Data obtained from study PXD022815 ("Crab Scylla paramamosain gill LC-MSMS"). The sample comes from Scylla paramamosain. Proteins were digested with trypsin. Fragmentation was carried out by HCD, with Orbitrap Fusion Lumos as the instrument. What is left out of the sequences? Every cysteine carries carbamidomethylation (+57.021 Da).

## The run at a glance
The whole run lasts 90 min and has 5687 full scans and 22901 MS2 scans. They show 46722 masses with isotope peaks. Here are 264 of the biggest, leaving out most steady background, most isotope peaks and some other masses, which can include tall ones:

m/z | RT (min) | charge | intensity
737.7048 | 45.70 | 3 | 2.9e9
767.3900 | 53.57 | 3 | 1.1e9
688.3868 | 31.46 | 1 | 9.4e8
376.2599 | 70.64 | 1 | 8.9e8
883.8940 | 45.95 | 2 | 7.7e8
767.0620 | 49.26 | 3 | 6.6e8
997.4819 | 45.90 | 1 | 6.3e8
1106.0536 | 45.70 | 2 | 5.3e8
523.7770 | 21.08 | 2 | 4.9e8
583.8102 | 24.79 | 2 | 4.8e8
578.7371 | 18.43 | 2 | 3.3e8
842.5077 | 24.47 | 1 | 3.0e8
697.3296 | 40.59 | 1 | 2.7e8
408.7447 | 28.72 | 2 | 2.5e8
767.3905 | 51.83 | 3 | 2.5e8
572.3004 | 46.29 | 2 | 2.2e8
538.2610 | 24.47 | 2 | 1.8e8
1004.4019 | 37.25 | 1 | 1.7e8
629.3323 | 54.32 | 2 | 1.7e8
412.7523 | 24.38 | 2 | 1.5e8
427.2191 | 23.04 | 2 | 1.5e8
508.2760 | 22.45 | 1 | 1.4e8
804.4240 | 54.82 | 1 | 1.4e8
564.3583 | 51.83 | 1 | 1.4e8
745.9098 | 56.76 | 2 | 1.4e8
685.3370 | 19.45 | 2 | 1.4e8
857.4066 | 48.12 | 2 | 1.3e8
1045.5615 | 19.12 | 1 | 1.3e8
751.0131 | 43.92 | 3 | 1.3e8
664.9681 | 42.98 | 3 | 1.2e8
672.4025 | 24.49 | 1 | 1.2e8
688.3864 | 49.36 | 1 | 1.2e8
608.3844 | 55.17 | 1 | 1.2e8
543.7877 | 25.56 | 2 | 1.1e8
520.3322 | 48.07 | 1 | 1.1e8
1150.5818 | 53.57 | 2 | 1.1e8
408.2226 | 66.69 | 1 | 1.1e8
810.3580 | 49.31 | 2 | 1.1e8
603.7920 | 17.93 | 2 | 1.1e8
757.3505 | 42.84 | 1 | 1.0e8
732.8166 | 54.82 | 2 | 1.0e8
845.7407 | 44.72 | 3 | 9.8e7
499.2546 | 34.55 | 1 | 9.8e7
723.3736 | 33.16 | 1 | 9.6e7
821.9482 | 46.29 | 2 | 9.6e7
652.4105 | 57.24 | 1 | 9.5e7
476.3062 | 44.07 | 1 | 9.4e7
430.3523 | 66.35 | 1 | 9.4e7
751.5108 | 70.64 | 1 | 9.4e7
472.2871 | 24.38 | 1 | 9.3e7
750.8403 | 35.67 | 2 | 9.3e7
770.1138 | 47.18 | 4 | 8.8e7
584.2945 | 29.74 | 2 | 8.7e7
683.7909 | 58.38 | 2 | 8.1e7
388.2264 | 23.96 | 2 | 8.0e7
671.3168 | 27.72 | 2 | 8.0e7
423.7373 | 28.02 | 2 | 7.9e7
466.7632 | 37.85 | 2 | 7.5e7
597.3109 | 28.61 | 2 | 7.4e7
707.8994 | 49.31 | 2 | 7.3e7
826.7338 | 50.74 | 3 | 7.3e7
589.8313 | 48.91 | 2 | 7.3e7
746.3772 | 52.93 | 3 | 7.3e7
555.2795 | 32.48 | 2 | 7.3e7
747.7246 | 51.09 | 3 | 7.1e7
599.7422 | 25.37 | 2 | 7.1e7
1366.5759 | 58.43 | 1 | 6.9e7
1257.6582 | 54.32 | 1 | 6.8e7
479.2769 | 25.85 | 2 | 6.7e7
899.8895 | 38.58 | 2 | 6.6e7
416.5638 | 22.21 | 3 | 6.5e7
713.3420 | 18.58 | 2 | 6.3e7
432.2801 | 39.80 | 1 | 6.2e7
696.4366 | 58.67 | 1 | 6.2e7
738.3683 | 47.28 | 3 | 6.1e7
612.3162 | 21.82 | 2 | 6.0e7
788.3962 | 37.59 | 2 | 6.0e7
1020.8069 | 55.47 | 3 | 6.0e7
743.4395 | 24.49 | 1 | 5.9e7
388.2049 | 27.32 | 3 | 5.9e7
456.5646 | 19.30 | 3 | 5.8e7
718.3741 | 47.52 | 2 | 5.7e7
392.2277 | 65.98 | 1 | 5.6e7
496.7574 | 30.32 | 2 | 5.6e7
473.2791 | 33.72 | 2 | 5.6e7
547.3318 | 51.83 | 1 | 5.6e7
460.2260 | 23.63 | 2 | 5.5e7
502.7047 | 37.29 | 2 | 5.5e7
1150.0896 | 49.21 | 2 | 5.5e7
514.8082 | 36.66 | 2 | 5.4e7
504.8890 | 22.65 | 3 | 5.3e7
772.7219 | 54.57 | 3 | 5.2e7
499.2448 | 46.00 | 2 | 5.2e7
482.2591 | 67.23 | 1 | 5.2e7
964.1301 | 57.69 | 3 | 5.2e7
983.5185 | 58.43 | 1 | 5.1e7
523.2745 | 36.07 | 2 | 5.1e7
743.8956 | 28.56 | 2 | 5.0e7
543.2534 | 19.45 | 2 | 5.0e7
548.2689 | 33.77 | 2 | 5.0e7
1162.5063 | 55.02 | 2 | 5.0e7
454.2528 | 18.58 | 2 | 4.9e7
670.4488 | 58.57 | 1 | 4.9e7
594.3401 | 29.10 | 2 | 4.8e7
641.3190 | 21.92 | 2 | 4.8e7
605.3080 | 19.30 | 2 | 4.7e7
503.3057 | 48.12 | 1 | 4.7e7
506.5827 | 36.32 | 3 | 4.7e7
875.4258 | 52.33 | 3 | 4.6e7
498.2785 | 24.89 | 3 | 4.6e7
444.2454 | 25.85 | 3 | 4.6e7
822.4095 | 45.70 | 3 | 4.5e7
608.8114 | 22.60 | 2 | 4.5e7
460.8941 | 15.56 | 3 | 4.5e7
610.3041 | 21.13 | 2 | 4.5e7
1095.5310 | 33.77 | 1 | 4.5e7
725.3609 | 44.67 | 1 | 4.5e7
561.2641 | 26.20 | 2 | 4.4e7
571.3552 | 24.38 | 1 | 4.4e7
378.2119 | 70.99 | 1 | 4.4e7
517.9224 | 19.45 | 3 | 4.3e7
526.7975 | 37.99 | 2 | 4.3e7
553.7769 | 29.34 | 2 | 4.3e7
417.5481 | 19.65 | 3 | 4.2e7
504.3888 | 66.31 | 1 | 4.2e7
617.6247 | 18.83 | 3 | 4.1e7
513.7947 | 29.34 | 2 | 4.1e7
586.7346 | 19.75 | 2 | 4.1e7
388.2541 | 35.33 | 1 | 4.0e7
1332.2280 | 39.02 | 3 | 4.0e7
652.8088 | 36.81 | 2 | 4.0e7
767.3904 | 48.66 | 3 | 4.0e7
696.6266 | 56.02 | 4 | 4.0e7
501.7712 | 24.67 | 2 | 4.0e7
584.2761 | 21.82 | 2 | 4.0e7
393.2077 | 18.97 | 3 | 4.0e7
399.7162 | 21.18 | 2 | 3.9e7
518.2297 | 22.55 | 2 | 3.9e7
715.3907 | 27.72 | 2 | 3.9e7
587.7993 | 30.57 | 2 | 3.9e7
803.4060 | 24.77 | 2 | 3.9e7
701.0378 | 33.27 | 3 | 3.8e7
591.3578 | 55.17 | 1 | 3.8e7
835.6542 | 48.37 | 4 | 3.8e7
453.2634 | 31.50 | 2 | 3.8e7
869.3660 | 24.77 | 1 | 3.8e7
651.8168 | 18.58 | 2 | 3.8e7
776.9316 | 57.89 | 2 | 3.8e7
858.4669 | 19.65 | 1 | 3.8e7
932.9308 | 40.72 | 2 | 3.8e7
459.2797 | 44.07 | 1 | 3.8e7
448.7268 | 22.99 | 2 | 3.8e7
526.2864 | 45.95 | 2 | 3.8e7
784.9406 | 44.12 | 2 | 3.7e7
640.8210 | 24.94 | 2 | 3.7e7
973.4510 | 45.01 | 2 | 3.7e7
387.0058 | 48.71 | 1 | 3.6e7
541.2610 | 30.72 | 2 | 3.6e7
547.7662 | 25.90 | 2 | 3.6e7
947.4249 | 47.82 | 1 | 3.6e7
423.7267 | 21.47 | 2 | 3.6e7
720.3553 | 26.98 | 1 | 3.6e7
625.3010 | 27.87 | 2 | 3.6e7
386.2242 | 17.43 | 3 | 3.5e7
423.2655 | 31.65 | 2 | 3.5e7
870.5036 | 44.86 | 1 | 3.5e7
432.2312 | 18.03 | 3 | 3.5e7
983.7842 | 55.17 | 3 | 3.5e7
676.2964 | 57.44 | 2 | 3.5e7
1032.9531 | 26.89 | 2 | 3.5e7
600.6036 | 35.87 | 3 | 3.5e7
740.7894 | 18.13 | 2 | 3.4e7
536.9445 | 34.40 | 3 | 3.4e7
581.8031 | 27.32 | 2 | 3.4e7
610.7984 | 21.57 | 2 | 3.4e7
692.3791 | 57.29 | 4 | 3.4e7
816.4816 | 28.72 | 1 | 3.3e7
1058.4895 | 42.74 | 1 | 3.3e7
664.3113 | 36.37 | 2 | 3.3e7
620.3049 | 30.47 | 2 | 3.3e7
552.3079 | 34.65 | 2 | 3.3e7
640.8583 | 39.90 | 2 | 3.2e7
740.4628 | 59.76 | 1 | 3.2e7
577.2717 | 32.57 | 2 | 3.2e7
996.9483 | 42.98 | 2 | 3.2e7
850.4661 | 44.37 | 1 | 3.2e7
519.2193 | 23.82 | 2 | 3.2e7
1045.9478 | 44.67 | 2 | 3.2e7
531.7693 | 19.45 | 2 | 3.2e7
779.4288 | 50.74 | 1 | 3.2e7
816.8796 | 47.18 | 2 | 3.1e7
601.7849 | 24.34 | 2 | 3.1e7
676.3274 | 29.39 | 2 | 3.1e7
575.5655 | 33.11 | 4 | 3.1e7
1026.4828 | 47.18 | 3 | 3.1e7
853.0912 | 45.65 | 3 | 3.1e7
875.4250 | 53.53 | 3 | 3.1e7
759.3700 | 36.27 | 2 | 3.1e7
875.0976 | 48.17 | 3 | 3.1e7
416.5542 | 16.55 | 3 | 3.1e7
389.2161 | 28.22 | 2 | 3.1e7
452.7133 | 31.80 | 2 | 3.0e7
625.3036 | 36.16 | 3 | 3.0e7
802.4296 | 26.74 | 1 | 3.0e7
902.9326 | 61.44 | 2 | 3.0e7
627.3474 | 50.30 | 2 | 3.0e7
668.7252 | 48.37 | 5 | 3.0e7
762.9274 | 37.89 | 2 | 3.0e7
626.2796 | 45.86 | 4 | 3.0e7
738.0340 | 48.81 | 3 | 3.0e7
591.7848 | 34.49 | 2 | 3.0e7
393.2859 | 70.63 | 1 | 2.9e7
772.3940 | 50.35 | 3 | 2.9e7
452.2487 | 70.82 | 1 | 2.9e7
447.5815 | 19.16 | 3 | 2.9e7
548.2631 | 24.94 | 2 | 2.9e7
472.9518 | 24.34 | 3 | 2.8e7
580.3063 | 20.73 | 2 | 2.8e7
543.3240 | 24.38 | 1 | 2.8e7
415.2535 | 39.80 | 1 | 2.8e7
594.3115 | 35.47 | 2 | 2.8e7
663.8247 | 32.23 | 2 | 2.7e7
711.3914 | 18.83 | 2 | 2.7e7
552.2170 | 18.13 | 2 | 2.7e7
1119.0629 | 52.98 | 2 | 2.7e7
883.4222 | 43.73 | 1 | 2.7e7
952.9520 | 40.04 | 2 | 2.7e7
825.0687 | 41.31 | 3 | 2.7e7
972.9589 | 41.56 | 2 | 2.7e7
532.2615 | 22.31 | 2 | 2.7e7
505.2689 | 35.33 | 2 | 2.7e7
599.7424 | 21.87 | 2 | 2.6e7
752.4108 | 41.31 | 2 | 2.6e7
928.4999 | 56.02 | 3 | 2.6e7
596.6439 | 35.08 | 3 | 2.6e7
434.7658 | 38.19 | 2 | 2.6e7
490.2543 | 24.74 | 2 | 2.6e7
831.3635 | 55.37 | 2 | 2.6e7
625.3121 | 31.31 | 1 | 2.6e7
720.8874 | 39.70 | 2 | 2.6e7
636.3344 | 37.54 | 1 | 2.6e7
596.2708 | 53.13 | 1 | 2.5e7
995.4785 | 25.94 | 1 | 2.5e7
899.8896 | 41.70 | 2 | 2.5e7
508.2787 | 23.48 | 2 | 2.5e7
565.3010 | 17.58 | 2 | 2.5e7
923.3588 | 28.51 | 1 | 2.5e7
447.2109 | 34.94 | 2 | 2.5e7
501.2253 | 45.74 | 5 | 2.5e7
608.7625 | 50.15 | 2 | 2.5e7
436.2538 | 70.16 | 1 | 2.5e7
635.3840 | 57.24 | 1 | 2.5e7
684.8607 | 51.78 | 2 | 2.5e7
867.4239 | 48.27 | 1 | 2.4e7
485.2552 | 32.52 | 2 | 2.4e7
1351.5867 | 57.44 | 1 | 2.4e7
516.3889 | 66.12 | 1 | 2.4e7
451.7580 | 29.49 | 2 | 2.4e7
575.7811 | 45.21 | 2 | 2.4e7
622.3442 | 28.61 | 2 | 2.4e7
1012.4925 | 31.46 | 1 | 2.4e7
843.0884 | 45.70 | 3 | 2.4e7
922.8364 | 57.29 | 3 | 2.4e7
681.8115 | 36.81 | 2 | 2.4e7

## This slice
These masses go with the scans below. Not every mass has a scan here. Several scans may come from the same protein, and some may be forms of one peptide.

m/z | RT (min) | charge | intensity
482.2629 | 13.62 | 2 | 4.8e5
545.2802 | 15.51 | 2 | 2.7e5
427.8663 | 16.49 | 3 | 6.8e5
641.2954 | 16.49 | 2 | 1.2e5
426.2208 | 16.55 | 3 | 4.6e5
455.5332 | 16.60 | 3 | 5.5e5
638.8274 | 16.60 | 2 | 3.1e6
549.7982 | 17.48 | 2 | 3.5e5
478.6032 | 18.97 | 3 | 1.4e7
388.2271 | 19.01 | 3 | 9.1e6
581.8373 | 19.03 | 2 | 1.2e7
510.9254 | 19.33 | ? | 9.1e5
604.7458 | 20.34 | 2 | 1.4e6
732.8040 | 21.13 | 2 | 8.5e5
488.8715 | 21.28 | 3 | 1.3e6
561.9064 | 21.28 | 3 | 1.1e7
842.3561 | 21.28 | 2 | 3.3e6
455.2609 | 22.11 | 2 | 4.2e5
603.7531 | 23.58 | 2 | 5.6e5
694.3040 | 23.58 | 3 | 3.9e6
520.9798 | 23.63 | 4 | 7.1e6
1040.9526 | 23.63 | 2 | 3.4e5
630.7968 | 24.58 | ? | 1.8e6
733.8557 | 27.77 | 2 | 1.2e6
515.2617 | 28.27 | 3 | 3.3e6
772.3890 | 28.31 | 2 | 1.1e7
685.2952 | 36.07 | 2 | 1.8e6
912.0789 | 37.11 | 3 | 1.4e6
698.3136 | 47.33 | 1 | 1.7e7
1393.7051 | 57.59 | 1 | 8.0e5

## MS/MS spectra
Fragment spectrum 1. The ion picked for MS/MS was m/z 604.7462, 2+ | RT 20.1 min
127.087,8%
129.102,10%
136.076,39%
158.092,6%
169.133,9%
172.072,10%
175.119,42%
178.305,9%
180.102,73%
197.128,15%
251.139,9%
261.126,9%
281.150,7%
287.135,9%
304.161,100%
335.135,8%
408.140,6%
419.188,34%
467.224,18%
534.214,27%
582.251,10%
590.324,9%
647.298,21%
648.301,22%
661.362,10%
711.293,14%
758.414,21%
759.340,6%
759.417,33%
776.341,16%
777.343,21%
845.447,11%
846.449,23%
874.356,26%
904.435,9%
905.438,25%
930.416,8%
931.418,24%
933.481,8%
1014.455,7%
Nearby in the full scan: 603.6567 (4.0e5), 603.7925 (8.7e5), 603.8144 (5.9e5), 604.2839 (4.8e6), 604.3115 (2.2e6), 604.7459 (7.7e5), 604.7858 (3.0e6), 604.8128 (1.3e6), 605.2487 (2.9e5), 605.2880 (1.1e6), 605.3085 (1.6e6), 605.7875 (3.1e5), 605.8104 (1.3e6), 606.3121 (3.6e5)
Fragment matches:
y1	175.119
y2	304.161
y3	467.224
y4	582.251
y5	711.293
y6	874.356
b2	172.072
b3	335.135
y1-NH3	158.092
y2-NH3	287.135
internal YED	408.140
immonium Y	136.076
Likeliest peptide: NGYYEDYER [99%]

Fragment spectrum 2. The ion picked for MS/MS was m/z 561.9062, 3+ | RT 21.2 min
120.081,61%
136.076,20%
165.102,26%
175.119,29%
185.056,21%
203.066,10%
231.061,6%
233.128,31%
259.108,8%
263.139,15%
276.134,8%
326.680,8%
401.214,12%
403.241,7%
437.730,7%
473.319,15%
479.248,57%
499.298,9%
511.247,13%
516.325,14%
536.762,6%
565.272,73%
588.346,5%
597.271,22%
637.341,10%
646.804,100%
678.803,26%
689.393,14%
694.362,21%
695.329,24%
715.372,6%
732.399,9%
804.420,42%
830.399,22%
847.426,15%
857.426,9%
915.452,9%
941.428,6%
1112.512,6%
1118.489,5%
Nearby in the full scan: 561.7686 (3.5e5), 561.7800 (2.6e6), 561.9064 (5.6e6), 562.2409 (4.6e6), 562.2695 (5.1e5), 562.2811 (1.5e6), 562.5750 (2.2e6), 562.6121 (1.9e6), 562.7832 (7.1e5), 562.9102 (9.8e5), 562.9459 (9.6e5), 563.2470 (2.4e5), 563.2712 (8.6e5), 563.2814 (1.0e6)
Fragment matches:
y1	175.119
y3	401.214
y7++	437.730
y8++	511.247
y10++	597.271
y11++	678.803
b2	231.061
y5-NH3	637.341
y6-NH3	694.362
y7-NH3	857.426
y8-CH4SO++	479.248
y10-CH4SO++	565.272
y11-CH4SO++	646.804
a2	203.066
immonium Y	136.076
Likeliest peptide: DDPYGDM[+15.9949]YGPRPER [99%]

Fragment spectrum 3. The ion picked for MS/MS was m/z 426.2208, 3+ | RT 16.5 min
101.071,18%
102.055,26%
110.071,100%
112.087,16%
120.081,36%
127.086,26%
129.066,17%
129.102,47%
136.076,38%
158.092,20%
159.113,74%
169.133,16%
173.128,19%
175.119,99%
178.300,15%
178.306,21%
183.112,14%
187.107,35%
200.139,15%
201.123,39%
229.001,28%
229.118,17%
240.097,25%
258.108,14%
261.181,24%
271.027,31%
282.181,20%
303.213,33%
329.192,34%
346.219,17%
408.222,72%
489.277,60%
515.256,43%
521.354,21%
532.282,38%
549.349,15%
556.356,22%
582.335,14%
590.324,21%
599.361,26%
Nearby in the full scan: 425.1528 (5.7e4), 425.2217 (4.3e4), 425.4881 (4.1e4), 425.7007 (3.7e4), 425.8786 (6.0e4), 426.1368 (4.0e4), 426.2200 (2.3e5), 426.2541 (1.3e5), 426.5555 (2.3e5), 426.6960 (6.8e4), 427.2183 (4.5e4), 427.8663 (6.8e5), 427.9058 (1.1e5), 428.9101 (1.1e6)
Fragment matches:
y1	175.119
y2	346.219
y4	532.282
b2	201.123
y1-NH3	158.092
y2-NH3	329.192
y4-NH3	515.256
b2-H2O	183.112
b3-H2O	282.181
a2	173.128
immonium Q	101.071
immonium E	102.055
immonium R-NH3	112.087
Likeliest peptide: ISVEQSTGEK[+43.0058]R [40%]

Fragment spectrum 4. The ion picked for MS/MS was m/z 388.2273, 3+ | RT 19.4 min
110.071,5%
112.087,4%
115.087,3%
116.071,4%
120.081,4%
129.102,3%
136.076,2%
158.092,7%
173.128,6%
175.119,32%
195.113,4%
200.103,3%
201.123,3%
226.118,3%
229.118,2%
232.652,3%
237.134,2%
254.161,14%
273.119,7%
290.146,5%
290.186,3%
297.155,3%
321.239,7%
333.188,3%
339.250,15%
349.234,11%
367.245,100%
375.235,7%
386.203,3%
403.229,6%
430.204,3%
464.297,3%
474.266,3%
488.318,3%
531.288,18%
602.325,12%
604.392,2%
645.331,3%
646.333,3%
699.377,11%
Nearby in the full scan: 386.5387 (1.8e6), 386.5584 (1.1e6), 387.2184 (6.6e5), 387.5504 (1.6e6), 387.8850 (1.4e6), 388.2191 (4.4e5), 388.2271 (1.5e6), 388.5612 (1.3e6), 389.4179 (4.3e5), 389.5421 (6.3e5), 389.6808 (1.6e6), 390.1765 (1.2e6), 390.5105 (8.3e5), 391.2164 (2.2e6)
Fragment matches:
y1	175.119
y2	290.146
y3	403.229
y4	474.266
y5	531.288
y6	602.325
y7	699.377
b2	254.161
b3	367.245
b4	464.297
b4++	232.652
y1-NH3	158.092
y2-NH3	273.119
y3-NH3	386.203
b2-NH3	237.134
b3-H2O	349.234
a3	339.250
internal PP	195.113
internal AGA	200.103
internal LD-CO	201.123
internal PAG	226.118
internal LD	229.118
internal PAGA	297.155
immonium R-NH3	112.087
Likeliest peptide: RPLPPAGALDR [99%]

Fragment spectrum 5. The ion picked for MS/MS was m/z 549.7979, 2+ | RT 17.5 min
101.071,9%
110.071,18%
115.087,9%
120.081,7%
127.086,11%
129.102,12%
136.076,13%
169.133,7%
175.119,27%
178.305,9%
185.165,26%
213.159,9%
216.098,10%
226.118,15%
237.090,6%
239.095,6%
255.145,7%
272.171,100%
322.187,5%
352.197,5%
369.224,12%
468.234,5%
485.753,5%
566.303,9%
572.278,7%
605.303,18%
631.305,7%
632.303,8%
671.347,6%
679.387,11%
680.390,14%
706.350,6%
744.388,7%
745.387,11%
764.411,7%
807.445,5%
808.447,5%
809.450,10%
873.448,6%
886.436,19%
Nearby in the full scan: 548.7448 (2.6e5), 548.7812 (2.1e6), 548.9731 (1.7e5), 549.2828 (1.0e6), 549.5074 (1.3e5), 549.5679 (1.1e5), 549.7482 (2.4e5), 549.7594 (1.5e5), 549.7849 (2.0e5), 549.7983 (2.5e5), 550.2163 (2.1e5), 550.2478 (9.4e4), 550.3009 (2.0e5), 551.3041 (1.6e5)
Fragment matches:
y1	175.119
y2	272.171
y5	572.278
y6	671.347
y8	886.436
b2	213.159
y2-NH3	255.145
a2	185.165
internal SQ	216.098
immonium Q	101.071
Likeliest peptide: VISQVNADPR [99%]

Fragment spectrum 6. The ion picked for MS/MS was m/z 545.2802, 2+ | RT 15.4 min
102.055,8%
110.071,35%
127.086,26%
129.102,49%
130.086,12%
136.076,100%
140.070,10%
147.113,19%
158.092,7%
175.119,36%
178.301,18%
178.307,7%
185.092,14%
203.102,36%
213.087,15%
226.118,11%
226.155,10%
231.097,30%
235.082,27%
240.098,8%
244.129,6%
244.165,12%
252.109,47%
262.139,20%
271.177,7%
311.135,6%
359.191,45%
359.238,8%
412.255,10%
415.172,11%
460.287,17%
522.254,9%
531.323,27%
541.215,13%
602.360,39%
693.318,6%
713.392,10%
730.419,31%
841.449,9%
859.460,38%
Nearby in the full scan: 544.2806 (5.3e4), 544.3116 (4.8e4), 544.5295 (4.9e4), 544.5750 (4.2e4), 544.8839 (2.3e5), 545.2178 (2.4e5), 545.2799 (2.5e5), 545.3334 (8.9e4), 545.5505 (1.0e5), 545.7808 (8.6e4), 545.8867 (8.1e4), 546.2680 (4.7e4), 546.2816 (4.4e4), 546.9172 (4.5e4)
Fragment matches:
y1	175.119
y3	359.238
y4	460.287
y5	531.323
y6	602.360
y7	730.419
y8	859.460
b2	231.097
y1-NH3	158.092
y2-NH3	271.177
y7-NH3	713.392
y8-H2O	841.449
b2-H2O	213.087
a2	203.102
internal AAT-H2O	226.118
internal AAT	244.129
immonium E	102.055
Likeliest peptide: TEEQAATAIR [99%]

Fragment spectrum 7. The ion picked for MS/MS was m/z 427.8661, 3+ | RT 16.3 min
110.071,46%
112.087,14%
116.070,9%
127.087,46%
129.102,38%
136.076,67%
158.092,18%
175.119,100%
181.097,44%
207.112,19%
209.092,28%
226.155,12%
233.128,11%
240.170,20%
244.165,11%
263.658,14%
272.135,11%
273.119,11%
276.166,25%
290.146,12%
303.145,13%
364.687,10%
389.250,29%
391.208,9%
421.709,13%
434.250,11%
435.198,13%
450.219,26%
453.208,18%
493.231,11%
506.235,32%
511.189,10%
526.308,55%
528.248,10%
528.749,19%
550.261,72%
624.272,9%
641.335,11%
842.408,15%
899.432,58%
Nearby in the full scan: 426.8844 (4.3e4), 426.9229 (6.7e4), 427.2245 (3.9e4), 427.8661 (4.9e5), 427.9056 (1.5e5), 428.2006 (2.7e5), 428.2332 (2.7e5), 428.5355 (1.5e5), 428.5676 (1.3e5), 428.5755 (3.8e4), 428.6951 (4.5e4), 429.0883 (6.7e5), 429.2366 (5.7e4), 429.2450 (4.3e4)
Fragment matches:
y1	175.119
y2	290.146
y3	453.208
y4	550.261
y8++	528.248
y1-NH3	158.092
y2-H2O	272.135
y2-NH3	273.119
y3-H2O	435.198
b2-H2O	209.092
internal AYR	391.208
internal AYRD	506.235
immonium R-NH3	112.087
immonium Y	136.076
Likeliest peptide: EPAYRDPYDR [95%]

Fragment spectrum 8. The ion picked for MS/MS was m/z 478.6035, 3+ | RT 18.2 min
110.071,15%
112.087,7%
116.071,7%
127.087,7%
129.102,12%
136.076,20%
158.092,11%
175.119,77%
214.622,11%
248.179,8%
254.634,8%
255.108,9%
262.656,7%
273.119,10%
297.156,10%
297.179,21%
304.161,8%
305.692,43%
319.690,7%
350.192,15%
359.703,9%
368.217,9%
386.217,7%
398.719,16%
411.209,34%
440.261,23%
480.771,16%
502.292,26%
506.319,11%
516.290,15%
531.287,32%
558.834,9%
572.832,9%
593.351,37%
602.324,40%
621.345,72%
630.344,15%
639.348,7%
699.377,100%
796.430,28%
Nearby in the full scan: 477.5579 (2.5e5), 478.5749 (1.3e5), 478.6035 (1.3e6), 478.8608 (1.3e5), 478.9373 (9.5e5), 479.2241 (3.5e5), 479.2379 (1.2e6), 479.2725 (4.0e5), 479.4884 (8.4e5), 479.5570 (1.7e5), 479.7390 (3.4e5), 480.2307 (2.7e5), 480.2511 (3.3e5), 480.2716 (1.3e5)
Against scan 4, this peptide measures about 271.13 Da heavier. Shared peaks include that scan's y1, y5, y6 and y7. Moved by the same mass, divided by the ion's charge: that scan's b4++ to 368.217 (b6++ here).
Fragment matches:
y1	175.119
y5	531.287
y6	602.324
y7	699.377
y7++	350.192
y8	796.430
y8++	398.719
y12+++	440.261
b3++	214.622
b5++	319.690
b6++	368.217
b9++	480.771
b10++	516.290
b11++	572.832
b12++	630.344
y1-NH3	158.092
y2-NH3	273.119
b2-NH3	255.108
b3-NH3	411.209
b4-NH3++	254.634
b5-NH3	621.345
b6-NH3++	359.703
internal PAGA	297.156
immonium R-NH3	112.087
Likeliest peptide: DRRPLPPAGALDR [99%]

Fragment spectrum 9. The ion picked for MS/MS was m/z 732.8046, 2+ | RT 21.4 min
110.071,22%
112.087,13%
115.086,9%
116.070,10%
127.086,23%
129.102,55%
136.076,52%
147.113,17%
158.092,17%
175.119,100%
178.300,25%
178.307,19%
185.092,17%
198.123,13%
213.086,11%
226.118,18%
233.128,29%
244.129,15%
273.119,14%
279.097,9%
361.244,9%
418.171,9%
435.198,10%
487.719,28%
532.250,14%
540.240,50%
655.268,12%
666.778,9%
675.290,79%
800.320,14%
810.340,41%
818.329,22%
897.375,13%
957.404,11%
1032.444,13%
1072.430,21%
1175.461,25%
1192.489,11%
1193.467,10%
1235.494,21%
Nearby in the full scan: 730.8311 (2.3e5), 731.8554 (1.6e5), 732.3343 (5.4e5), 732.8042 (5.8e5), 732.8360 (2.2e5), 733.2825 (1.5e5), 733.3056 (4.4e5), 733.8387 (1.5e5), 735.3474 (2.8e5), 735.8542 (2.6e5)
Fragment matches:
y1	175.119
y4	540.240
y5	655.268
y6	818.329
y7++	487.719
y10++	675.290
b2	213.086
b6	810.340
b9	1175.461
y1-NH3	158.092
y2-NH3	273.119
y3-H2O	435.198
y6-H2O	800.320
y7-NH3	957.404
y8-NH3	1072.430
y9-NH3	1235.494
y10-NH3++	666.778
a2	185.092
internal YD	279.097
internal PYDR	532.250
immonium R-NH3	112.087
immonium Y	136.076
Likeliest peptide: DPYDRYDSYDR [99%]

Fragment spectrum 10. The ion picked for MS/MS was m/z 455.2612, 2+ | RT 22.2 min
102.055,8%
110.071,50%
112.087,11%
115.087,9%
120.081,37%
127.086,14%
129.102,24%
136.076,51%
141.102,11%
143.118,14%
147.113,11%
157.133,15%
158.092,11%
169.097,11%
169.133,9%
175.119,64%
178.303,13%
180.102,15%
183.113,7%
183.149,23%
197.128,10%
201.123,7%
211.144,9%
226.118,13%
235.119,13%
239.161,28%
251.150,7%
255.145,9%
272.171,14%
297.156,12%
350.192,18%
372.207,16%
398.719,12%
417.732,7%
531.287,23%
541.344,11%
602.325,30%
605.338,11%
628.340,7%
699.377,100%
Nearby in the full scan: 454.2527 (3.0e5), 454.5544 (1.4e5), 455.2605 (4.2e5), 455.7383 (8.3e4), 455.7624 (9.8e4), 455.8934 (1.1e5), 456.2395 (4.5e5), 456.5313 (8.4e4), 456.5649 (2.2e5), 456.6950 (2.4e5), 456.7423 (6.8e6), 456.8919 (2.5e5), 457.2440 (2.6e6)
Against scan 4, this peptide measures about 253.15 Da lighter. Shared peaks include scan 4's y1, y5, y6 and y7. Shifted by that mass: that scan's b4 to 211.144 (b2 here).
Fragment matches:
y1	175.119
y5	531.287
y6	602.325
y7	699.377
y7++	350.192
y8++	398.719
b2	211.144
y1-NH3	158.092
a2	183.149
internal PAG	226.118
internal PAGA	297.156
immonium R-NH3	112.087
Likeliest peptide: LPPAGALDR [99%]

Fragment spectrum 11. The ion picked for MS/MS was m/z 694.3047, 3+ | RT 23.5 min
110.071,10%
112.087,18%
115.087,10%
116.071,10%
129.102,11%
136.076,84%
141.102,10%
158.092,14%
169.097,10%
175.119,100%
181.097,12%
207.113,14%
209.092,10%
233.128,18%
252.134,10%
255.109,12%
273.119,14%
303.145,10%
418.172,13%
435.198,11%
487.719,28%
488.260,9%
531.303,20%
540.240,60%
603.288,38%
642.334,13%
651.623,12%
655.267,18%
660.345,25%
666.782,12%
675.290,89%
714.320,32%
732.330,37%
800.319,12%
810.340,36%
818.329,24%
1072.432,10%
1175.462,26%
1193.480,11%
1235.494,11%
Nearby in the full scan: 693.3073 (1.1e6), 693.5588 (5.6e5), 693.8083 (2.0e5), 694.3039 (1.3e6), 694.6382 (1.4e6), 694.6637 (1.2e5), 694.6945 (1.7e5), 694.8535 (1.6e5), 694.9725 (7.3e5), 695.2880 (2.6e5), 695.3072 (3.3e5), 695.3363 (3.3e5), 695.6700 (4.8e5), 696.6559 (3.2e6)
Against scan 9, this peptide measures about 616.30 Da heavier. Shared peaks include that scan's y1, y4, y5, y6, y7++ and y10++.
Fragment matches:
y1	175.119
y4	540.240
y5	655.267
y6	818.329
y7++	487.719
y10++	675.290
b6	732.330
y1-NH3	158.092
y2-NH3	273.119
y3-H2O	435.198
y6-H2O	800.319
y8-NH3	1072.432
y9-NH3	1235.494
y10-NH3++	666.782
b2-H2O	209.092
b6-H2O	714.320
internal PA-CO	141.102
internal PA	169.097
internal PAYR	488.260
internal PAYRD	603.288
internal PYDRYD	810.340
immonium R-NH3	112.087
immonium Y	136.076
Likeliest peptide: EPAYRDPYDRYDSYDR [90%]

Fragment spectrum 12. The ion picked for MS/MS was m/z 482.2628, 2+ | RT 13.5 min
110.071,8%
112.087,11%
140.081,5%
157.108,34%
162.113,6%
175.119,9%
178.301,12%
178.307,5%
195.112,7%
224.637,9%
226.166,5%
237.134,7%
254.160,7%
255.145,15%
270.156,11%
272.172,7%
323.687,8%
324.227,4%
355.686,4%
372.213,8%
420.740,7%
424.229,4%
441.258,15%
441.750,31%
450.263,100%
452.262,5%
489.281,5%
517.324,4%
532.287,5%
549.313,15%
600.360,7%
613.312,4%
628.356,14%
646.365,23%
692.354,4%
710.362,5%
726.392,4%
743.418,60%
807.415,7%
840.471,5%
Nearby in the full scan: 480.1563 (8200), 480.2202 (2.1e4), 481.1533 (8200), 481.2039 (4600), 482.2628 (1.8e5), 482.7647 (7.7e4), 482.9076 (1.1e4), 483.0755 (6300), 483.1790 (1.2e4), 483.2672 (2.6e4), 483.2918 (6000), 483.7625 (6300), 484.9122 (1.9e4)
Fragment matches:
y1	175.119
y2	272.172
y5	613.312
y6	710.362
y6++	355.686
y7	807.415
b2	254.160
b4++	224.637
b6	692.354
y1-H2O	157.108
y2-NH3	255.145
y4-CH4SO	452.262
y5-CH4SO	549.313
y6-CH4SO	646.365
y6-CH4SO++	323.687
y7-CH4SO	743.418
b2-NH3	237.134
b6-CH4SO	628.356
a2	226.166
precursor-CH4SO++	450.263
immonium R-NH3	112.087
Likeliest peptide: RPPPPM[+15.9949]PR [99%]

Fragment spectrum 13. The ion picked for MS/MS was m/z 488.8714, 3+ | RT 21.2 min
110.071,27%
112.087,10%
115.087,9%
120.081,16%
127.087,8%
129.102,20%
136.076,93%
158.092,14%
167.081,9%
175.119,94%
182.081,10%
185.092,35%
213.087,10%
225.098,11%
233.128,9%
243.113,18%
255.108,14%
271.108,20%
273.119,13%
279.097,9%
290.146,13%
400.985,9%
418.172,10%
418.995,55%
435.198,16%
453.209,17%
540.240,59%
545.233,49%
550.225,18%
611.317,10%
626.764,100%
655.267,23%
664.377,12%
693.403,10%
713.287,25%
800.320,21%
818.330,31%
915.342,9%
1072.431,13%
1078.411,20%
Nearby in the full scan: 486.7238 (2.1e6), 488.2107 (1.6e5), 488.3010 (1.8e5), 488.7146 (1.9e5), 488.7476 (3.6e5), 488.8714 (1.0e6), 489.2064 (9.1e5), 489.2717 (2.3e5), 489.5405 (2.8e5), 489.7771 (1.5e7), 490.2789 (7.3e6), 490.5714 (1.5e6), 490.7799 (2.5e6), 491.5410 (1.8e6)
The same neutral mass as scan 9, in a different charge state and at about the same time. The peaks in common include scan 9's b2, y1, y4, y5 and y6.
Fragment matches:
y1	175.119
y2	290.146
y3	453.209
y4	540.240
y5	655.267
y6	818.330
y8++	545.233
y9++	626.764
b2	213.087
y1-NH3	158.092
y2-NH3	273.119
y3-H2O	435.198
y6-H2O	800.320
y8-NH3	1072.431
a2	185.092
internal YD	279.097
internal DRYD	550.225
immonium R-NH3	112.087
immonium Y	136.076
Likeliest peptide: DPYDRYDSYDR [99%]

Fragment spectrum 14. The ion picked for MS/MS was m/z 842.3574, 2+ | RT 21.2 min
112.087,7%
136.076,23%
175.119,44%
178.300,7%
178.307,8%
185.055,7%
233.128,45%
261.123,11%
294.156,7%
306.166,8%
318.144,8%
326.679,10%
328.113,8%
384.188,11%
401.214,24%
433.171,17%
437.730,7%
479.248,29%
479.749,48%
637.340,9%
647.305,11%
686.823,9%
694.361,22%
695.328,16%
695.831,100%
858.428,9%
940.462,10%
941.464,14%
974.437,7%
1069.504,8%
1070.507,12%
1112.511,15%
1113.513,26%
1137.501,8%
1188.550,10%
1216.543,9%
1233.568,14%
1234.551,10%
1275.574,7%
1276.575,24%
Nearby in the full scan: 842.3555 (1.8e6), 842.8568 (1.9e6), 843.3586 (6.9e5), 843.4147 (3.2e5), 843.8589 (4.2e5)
Same neutral mass as scan 2, in a different charge state and at about the same time. The peaks in common include scan 2's y1, y3 and y7++.
Fragment matches:
y1	175.119
y3	401.214
y7++	437.730
b3	328.113
y3-NH3	384.188
y5-NH3	637.340
y6-NH3	694.361
internal PYG	318.144
internal DPYG	433.171
immonium R-NH3	112.087
immonium Y	136.076
Likeliest peptide: DDPYGDM[+15.9949]YGPRPER [90%]

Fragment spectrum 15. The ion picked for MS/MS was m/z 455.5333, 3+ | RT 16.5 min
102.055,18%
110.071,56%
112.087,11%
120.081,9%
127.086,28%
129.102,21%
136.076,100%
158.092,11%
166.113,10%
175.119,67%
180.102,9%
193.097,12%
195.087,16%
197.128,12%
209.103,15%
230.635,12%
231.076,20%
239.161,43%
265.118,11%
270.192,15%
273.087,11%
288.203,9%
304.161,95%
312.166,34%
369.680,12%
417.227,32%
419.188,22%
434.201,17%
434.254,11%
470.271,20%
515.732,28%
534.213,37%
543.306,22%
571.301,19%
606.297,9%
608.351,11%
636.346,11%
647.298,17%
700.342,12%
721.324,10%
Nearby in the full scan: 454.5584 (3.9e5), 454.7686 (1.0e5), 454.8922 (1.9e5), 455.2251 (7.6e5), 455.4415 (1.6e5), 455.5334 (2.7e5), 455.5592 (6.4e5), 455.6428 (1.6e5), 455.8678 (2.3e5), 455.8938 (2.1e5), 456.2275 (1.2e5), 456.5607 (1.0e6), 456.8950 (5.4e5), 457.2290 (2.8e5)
Fragment matches:
y1	175.119
y2++	166.113
y3++	230.635
y4++	312.166
y5++	369.680
y6++	434.201
y7++	515.732
y1-NH3	158.092
y4-NH3	606.297
y5-NH3	721.324
immonium E	102.055
immonium R-NH3	112.087
immonium Y	136.076
Likeliest peptide: NGYYEDYERR [99%]

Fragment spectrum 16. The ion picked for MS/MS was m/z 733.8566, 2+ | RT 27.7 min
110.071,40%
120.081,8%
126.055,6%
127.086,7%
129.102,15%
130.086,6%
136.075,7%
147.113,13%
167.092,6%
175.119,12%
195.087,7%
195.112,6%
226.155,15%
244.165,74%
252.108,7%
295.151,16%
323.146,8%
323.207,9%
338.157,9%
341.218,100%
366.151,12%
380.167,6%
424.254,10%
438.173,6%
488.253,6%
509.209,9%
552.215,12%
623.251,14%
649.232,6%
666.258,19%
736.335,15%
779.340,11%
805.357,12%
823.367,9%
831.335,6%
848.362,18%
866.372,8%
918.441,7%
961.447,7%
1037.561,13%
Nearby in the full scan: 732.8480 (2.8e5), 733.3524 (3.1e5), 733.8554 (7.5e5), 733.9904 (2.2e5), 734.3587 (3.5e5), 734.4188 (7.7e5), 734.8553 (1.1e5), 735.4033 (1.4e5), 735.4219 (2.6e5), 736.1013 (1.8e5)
Fragment matches:
y1	147.113
y2	244.165
y3	341.218
y4	488.253
b4	366.151
b6	552.215
b7	666.258
b8	779.340
b9	866.372
y1-H2O	129.102
y1-NH3	130.086
y2-H2O	226.155
y3-H2O	323.207
y4-CH4SO	424.254
y10-CH4SO	1037.561
b7-NH3	649.232
b9-H2O	848.362
b10-H2O	961.447
a4	338.157
internal GH-CO	167.092
internal GH	195.087
internal PP	195.112
internal GGH	252.108
internal HGEN	438.173
immonium H	110.071
Likeliest peptide: [+43.0058]-AGGHGENISIM[+15.9949]PPK [55%]

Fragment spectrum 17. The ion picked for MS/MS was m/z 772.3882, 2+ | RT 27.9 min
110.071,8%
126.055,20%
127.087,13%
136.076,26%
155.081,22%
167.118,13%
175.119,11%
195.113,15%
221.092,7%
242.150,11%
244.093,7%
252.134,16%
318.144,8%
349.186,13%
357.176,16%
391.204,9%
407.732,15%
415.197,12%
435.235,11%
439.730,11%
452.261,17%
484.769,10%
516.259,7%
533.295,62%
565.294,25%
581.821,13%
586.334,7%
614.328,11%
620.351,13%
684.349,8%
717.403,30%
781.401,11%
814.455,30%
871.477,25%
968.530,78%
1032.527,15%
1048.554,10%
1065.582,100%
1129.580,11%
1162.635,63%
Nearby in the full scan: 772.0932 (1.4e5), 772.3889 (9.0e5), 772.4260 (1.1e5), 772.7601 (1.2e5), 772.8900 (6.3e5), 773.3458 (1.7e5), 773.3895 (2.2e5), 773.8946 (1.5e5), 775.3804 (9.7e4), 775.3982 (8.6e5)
Fragment matches:
y1	175.119
y4	516.259
y6	684.349
y7	781.401
y7++	391.204
y8++	439.730
y10	1032.527
y11	1129.580
y11++	565.294
b2	221.092
b3	318.144
b4	415.197
y4-CH4SO	452.261
y6-CH4SO	620.351
y7-CH4SO	717.403
y8-CH4SO	814.455
y8-CH4SO++	407.732
y9-CH4SO	871.477
y10-CH4SO	968.530
y11-CH4SO	1065.582
y11-CH4SO++	533.295
y12-CH4SO	1162.635
immonium Y	136.076
Likeliest peptide: YGPPPPGPPPAPPM[+15.9949]R [99%]

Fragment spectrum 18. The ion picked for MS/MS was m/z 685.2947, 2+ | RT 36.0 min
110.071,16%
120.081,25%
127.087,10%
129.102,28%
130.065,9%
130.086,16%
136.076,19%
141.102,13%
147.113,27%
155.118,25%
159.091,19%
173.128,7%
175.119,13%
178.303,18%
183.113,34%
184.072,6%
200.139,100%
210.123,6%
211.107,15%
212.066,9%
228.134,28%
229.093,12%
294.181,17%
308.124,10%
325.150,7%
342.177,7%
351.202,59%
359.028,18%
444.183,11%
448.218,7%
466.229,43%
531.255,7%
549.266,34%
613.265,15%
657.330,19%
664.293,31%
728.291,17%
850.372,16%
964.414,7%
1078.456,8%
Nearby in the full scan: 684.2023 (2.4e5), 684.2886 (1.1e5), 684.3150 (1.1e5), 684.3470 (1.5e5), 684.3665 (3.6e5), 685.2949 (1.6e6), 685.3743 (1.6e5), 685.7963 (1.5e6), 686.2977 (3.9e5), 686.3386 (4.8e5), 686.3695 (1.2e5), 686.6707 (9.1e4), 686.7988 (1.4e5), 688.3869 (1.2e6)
Fragment matches:
y1	147.113
y2	294.181
y3	351.202
y4	466.229
y5	613.265
y6	728.291
b2	228.134
b3	342.177
y1-H2O	129.102
y1-NH3	130.086
y4-H2O	448.218
y5-CH4SO	549.266
y6-CH4SO	664.293
y7-CH4SO	850.372
y8-CH4SO	964.414
y9-CH4SO	1078.456
b2-H2O	210.123
b2-NH3	211.107
b3-NH3	325.150
a2	200.139
internal NN	229.093
immonium F	120.081
immonium W	159.091
Likeliest peptide: NLNNWDM[+15.9949]N[+0.9840]GFK [99%]

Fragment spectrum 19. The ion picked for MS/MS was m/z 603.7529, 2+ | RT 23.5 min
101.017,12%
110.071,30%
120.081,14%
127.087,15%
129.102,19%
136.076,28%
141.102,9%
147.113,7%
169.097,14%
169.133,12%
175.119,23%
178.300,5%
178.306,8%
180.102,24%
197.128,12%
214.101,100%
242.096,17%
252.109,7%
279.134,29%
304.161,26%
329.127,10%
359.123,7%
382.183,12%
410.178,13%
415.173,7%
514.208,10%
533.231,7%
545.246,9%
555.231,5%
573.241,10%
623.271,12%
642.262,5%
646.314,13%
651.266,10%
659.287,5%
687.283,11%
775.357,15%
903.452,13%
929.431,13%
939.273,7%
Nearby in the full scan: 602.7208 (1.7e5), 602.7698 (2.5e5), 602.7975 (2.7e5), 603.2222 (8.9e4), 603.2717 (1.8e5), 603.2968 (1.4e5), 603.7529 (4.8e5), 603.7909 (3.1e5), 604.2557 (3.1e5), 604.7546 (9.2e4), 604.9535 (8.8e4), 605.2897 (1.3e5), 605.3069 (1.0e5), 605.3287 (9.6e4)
Fragment matches: no ion series assigned
Likeliest peptide: no confident match

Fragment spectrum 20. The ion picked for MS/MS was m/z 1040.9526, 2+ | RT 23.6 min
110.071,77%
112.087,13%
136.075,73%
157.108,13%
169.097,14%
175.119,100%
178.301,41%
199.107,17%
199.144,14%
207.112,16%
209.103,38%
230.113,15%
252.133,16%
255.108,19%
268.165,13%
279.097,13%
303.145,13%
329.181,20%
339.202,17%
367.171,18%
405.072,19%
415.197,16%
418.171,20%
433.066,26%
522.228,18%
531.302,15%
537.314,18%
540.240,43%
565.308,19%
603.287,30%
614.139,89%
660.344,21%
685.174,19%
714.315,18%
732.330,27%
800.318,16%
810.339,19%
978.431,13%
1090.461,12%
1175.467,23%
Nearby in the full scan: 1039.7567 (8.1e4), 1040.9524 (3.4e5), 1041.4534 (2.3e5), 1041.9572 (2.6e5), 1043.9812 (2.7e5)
The same neutral mass as scan 11, in a different charge state and at about the same time. Shared peaks include that scan's b6, y1 and y4.
Fragment matches:
y1	175.119
y4	540.240
b6	732.330
y1-H2O	157.108
y4-H2O	522.228
y6-H2O	800.318
b6-H2O	714.315
b9-NH3	1090.461
a2	199.107
internal PAYRD	603.287
internal PYDRYD	810.339
immonium R-NH3	112.087
immonium Y	136.075
Likeliest peptide: EPAYRDPYDRYDSYDR [60%]

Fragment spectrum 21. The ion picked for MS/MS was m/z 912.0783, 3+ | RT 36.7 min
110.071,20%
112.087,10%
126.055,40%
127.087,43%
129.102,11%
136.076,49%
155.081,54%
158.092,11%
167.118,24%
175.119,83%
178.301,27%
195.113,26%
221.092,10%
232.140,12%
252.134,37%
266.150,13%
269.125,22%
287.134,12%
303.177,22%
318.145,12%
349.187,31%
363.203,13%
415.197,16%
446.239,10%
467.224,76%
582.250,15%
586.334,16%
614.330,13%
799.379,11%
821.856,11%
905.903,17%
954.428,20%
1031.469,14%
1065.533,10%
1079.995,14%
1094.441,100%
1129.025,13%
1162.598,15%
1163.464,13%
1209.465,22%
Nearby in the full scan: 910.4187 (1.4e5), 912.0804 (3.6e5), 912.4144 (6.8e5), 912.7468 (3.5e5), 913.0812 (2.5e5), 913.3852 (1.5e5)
Compared with scan 17, this peptide measures about 1190.45 Da heavier. The peaks in common include that scan's b2, b3, b4 and y1.
Fragment matches:
y1	175.119
y3	467.224
y4	582.250
y8	1094.441
y9	1209.465
b2	221.092
b3	318.145
b4	415.197
y1-NH3	158.092
y2-NH3	287.134
internal GP-CO	127.087
internal GP	155.081
internal PP-CO	167.118
internal PP	195.113
internal GPP	252.134
internal PPA	266.150
internal GPPP	349.187
internal PPPA	363.203
internal PPPPG	446.239
immonium R-NH3	112.087
immonium Y	136.076
Likeliest peptide: YGPPPPGPPPAPPM[+15.9949]RN[+0.9840]GYYEDYER [75%]

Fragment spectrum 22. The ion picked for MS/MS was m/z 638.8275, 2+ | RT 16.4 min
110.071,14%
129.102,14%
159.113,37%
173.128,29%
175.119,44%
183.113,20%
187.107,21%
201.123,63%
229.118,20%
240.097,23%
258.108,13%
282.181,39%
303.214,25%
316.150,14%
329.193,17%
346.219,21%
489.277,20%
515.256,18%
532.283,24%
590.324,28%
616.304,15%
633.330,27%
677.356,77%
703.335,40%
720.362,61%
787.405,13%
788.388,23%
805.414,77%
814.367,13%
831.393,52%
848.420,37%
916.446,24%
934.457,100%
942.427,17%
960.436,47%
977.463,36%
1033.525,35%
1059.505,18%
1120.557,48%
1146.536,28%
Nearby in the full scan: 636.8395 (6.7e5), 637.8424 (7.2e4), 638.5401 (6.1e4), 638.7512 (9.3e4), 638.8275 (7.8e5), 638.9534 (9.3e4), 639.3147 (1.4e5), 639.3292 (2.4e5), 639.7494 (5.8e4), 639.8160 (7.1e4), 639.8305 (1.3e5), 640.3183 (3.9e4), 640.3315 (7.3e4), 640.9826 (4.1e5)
Fragment matches: no ion series assigned
Likeliest peptide: no reliable match

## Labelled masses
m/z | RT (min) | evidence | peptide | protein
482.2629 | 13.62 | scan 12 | RPPPPM[+15.9949]PR | RRM domain-containing protein (A0AAW0TDX0)
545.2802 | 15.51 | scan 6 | TEEQAATAIR | RRM domain-containing protein (A0AAW0TDX0)
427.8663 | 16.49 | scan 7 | EPAYRDPYDR | RRM domain-containing protein (A0AAW0TDX0)
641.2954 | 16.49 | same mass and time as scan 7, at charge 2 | EPAYRDPYDR | RRM domain-containing protein (A0AAW0TDX0)
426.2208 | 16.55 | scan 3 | ISVEQSTGEK[+43.0058]R (only a guess) | RRM domain-containing protein (A0AAW0TDX0), if the peptide is right
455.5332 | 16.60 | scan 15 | NGYYEDYERR | RRM domain-containing protein (A0AAW0TDX0)
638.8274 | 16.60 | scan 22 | unknown | -
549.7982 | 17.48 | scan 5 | VISQVNADPR | SMB domain-containing protein (A0AAW0V5N7)
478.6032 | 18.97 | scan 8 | DRRPLPPAGALDR | RRM domain-containing protein (A0AAW0TDX0)
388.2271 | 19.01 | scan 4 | RPLPPAGALDR | RRM domain-containing protein (A0AAW0TDX0)
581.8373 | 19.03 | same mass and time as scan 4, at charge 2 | RPLPPAGALDR | RRM domain-containing protein (A0AAW0TDX0)
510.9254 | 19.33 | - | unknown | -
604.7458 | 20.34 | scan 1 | NGYYEDYER | RRM domain-containing protein (A0AAW0TDX0)
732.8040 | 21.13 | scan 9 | DPYDRYDSYDR | RRM domain-containing protein (A0AAW0TDX0)
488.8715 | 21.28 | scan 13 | DPYDRYDSYDR | RRM domain-containing protein (A0AAW0TDX0)
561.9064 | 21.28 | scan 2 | DDPYGDM[+15.9949]YGPRPER | RRM domain-containing protein (A0AAW0TDX0)
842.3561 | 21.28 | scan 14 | DDPYGDM[+15.9949]YGPRPER | RRM domain-containing protein (A0AAW0TDX0)
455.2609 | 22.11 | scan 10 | LPPAGALDR | RRM domain-containing protein (A0AAW0TDX0)
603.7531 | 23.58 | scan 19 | unknown | -
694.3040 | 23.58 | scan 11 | EPAYRDPYDRYDSYDR | RRM domain-containing protein (A0AAW0TDX0)
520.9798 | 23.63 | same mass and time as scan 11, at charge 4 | EPAYRDPYDRYDSYDR | RRM domain-containing protein (A0AAW0TDX0)
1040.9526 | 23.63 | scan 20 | EPAYRDPYDRYDSYDR (uncertain) | RRM domain-containing protein (A0AAW0TDX0), if the peptide is right
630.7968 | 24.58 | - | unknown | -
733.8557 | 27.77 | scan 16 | [+43.0058]-AGGHGENISIM[+15.9949]PPK (uncertain) | RRM domain-containing protein (A0AAW0TDX0), if the peptide is right
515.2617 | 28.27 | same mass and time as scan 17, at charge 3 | YGPPPPGPPPAPPM[+15.9949]R | RRM domain-containing protein (A0AAW0TDX0)
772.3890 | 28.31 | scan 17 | YGPPPPGPPPAPPM[+15.9949]R | RRM domain-containing protein (A0AAW0TDX0)
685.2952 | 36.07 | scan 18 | NLNNWDM[+15.9949]N[+0.9840]GFK | RRM domain-containing protein (A0AAW0TDX0)
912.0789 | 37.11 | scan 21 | YGPPPPGPPPAPPM[+15.9949]RN[+0.9840]GYYEDYER (uncertain) | RRM domain-containing protein (A0AAW0TDX0), if the peptide is right
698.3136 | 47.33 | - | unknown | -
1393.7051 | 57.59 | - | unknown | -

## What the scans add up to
- Scans 1, 2, 4, 6, 7, 8, 9, 10, 11, 12, 13, 14, 15, 17 and 18: 13 peptides of RRM domain-containing protein (O3P69_016372, A0AAW0TDX0). These scans cover residues 58-78, 132-193 and 220-233 of its 271 residues. Scans 3, 16, 20 and 21 may belong here too.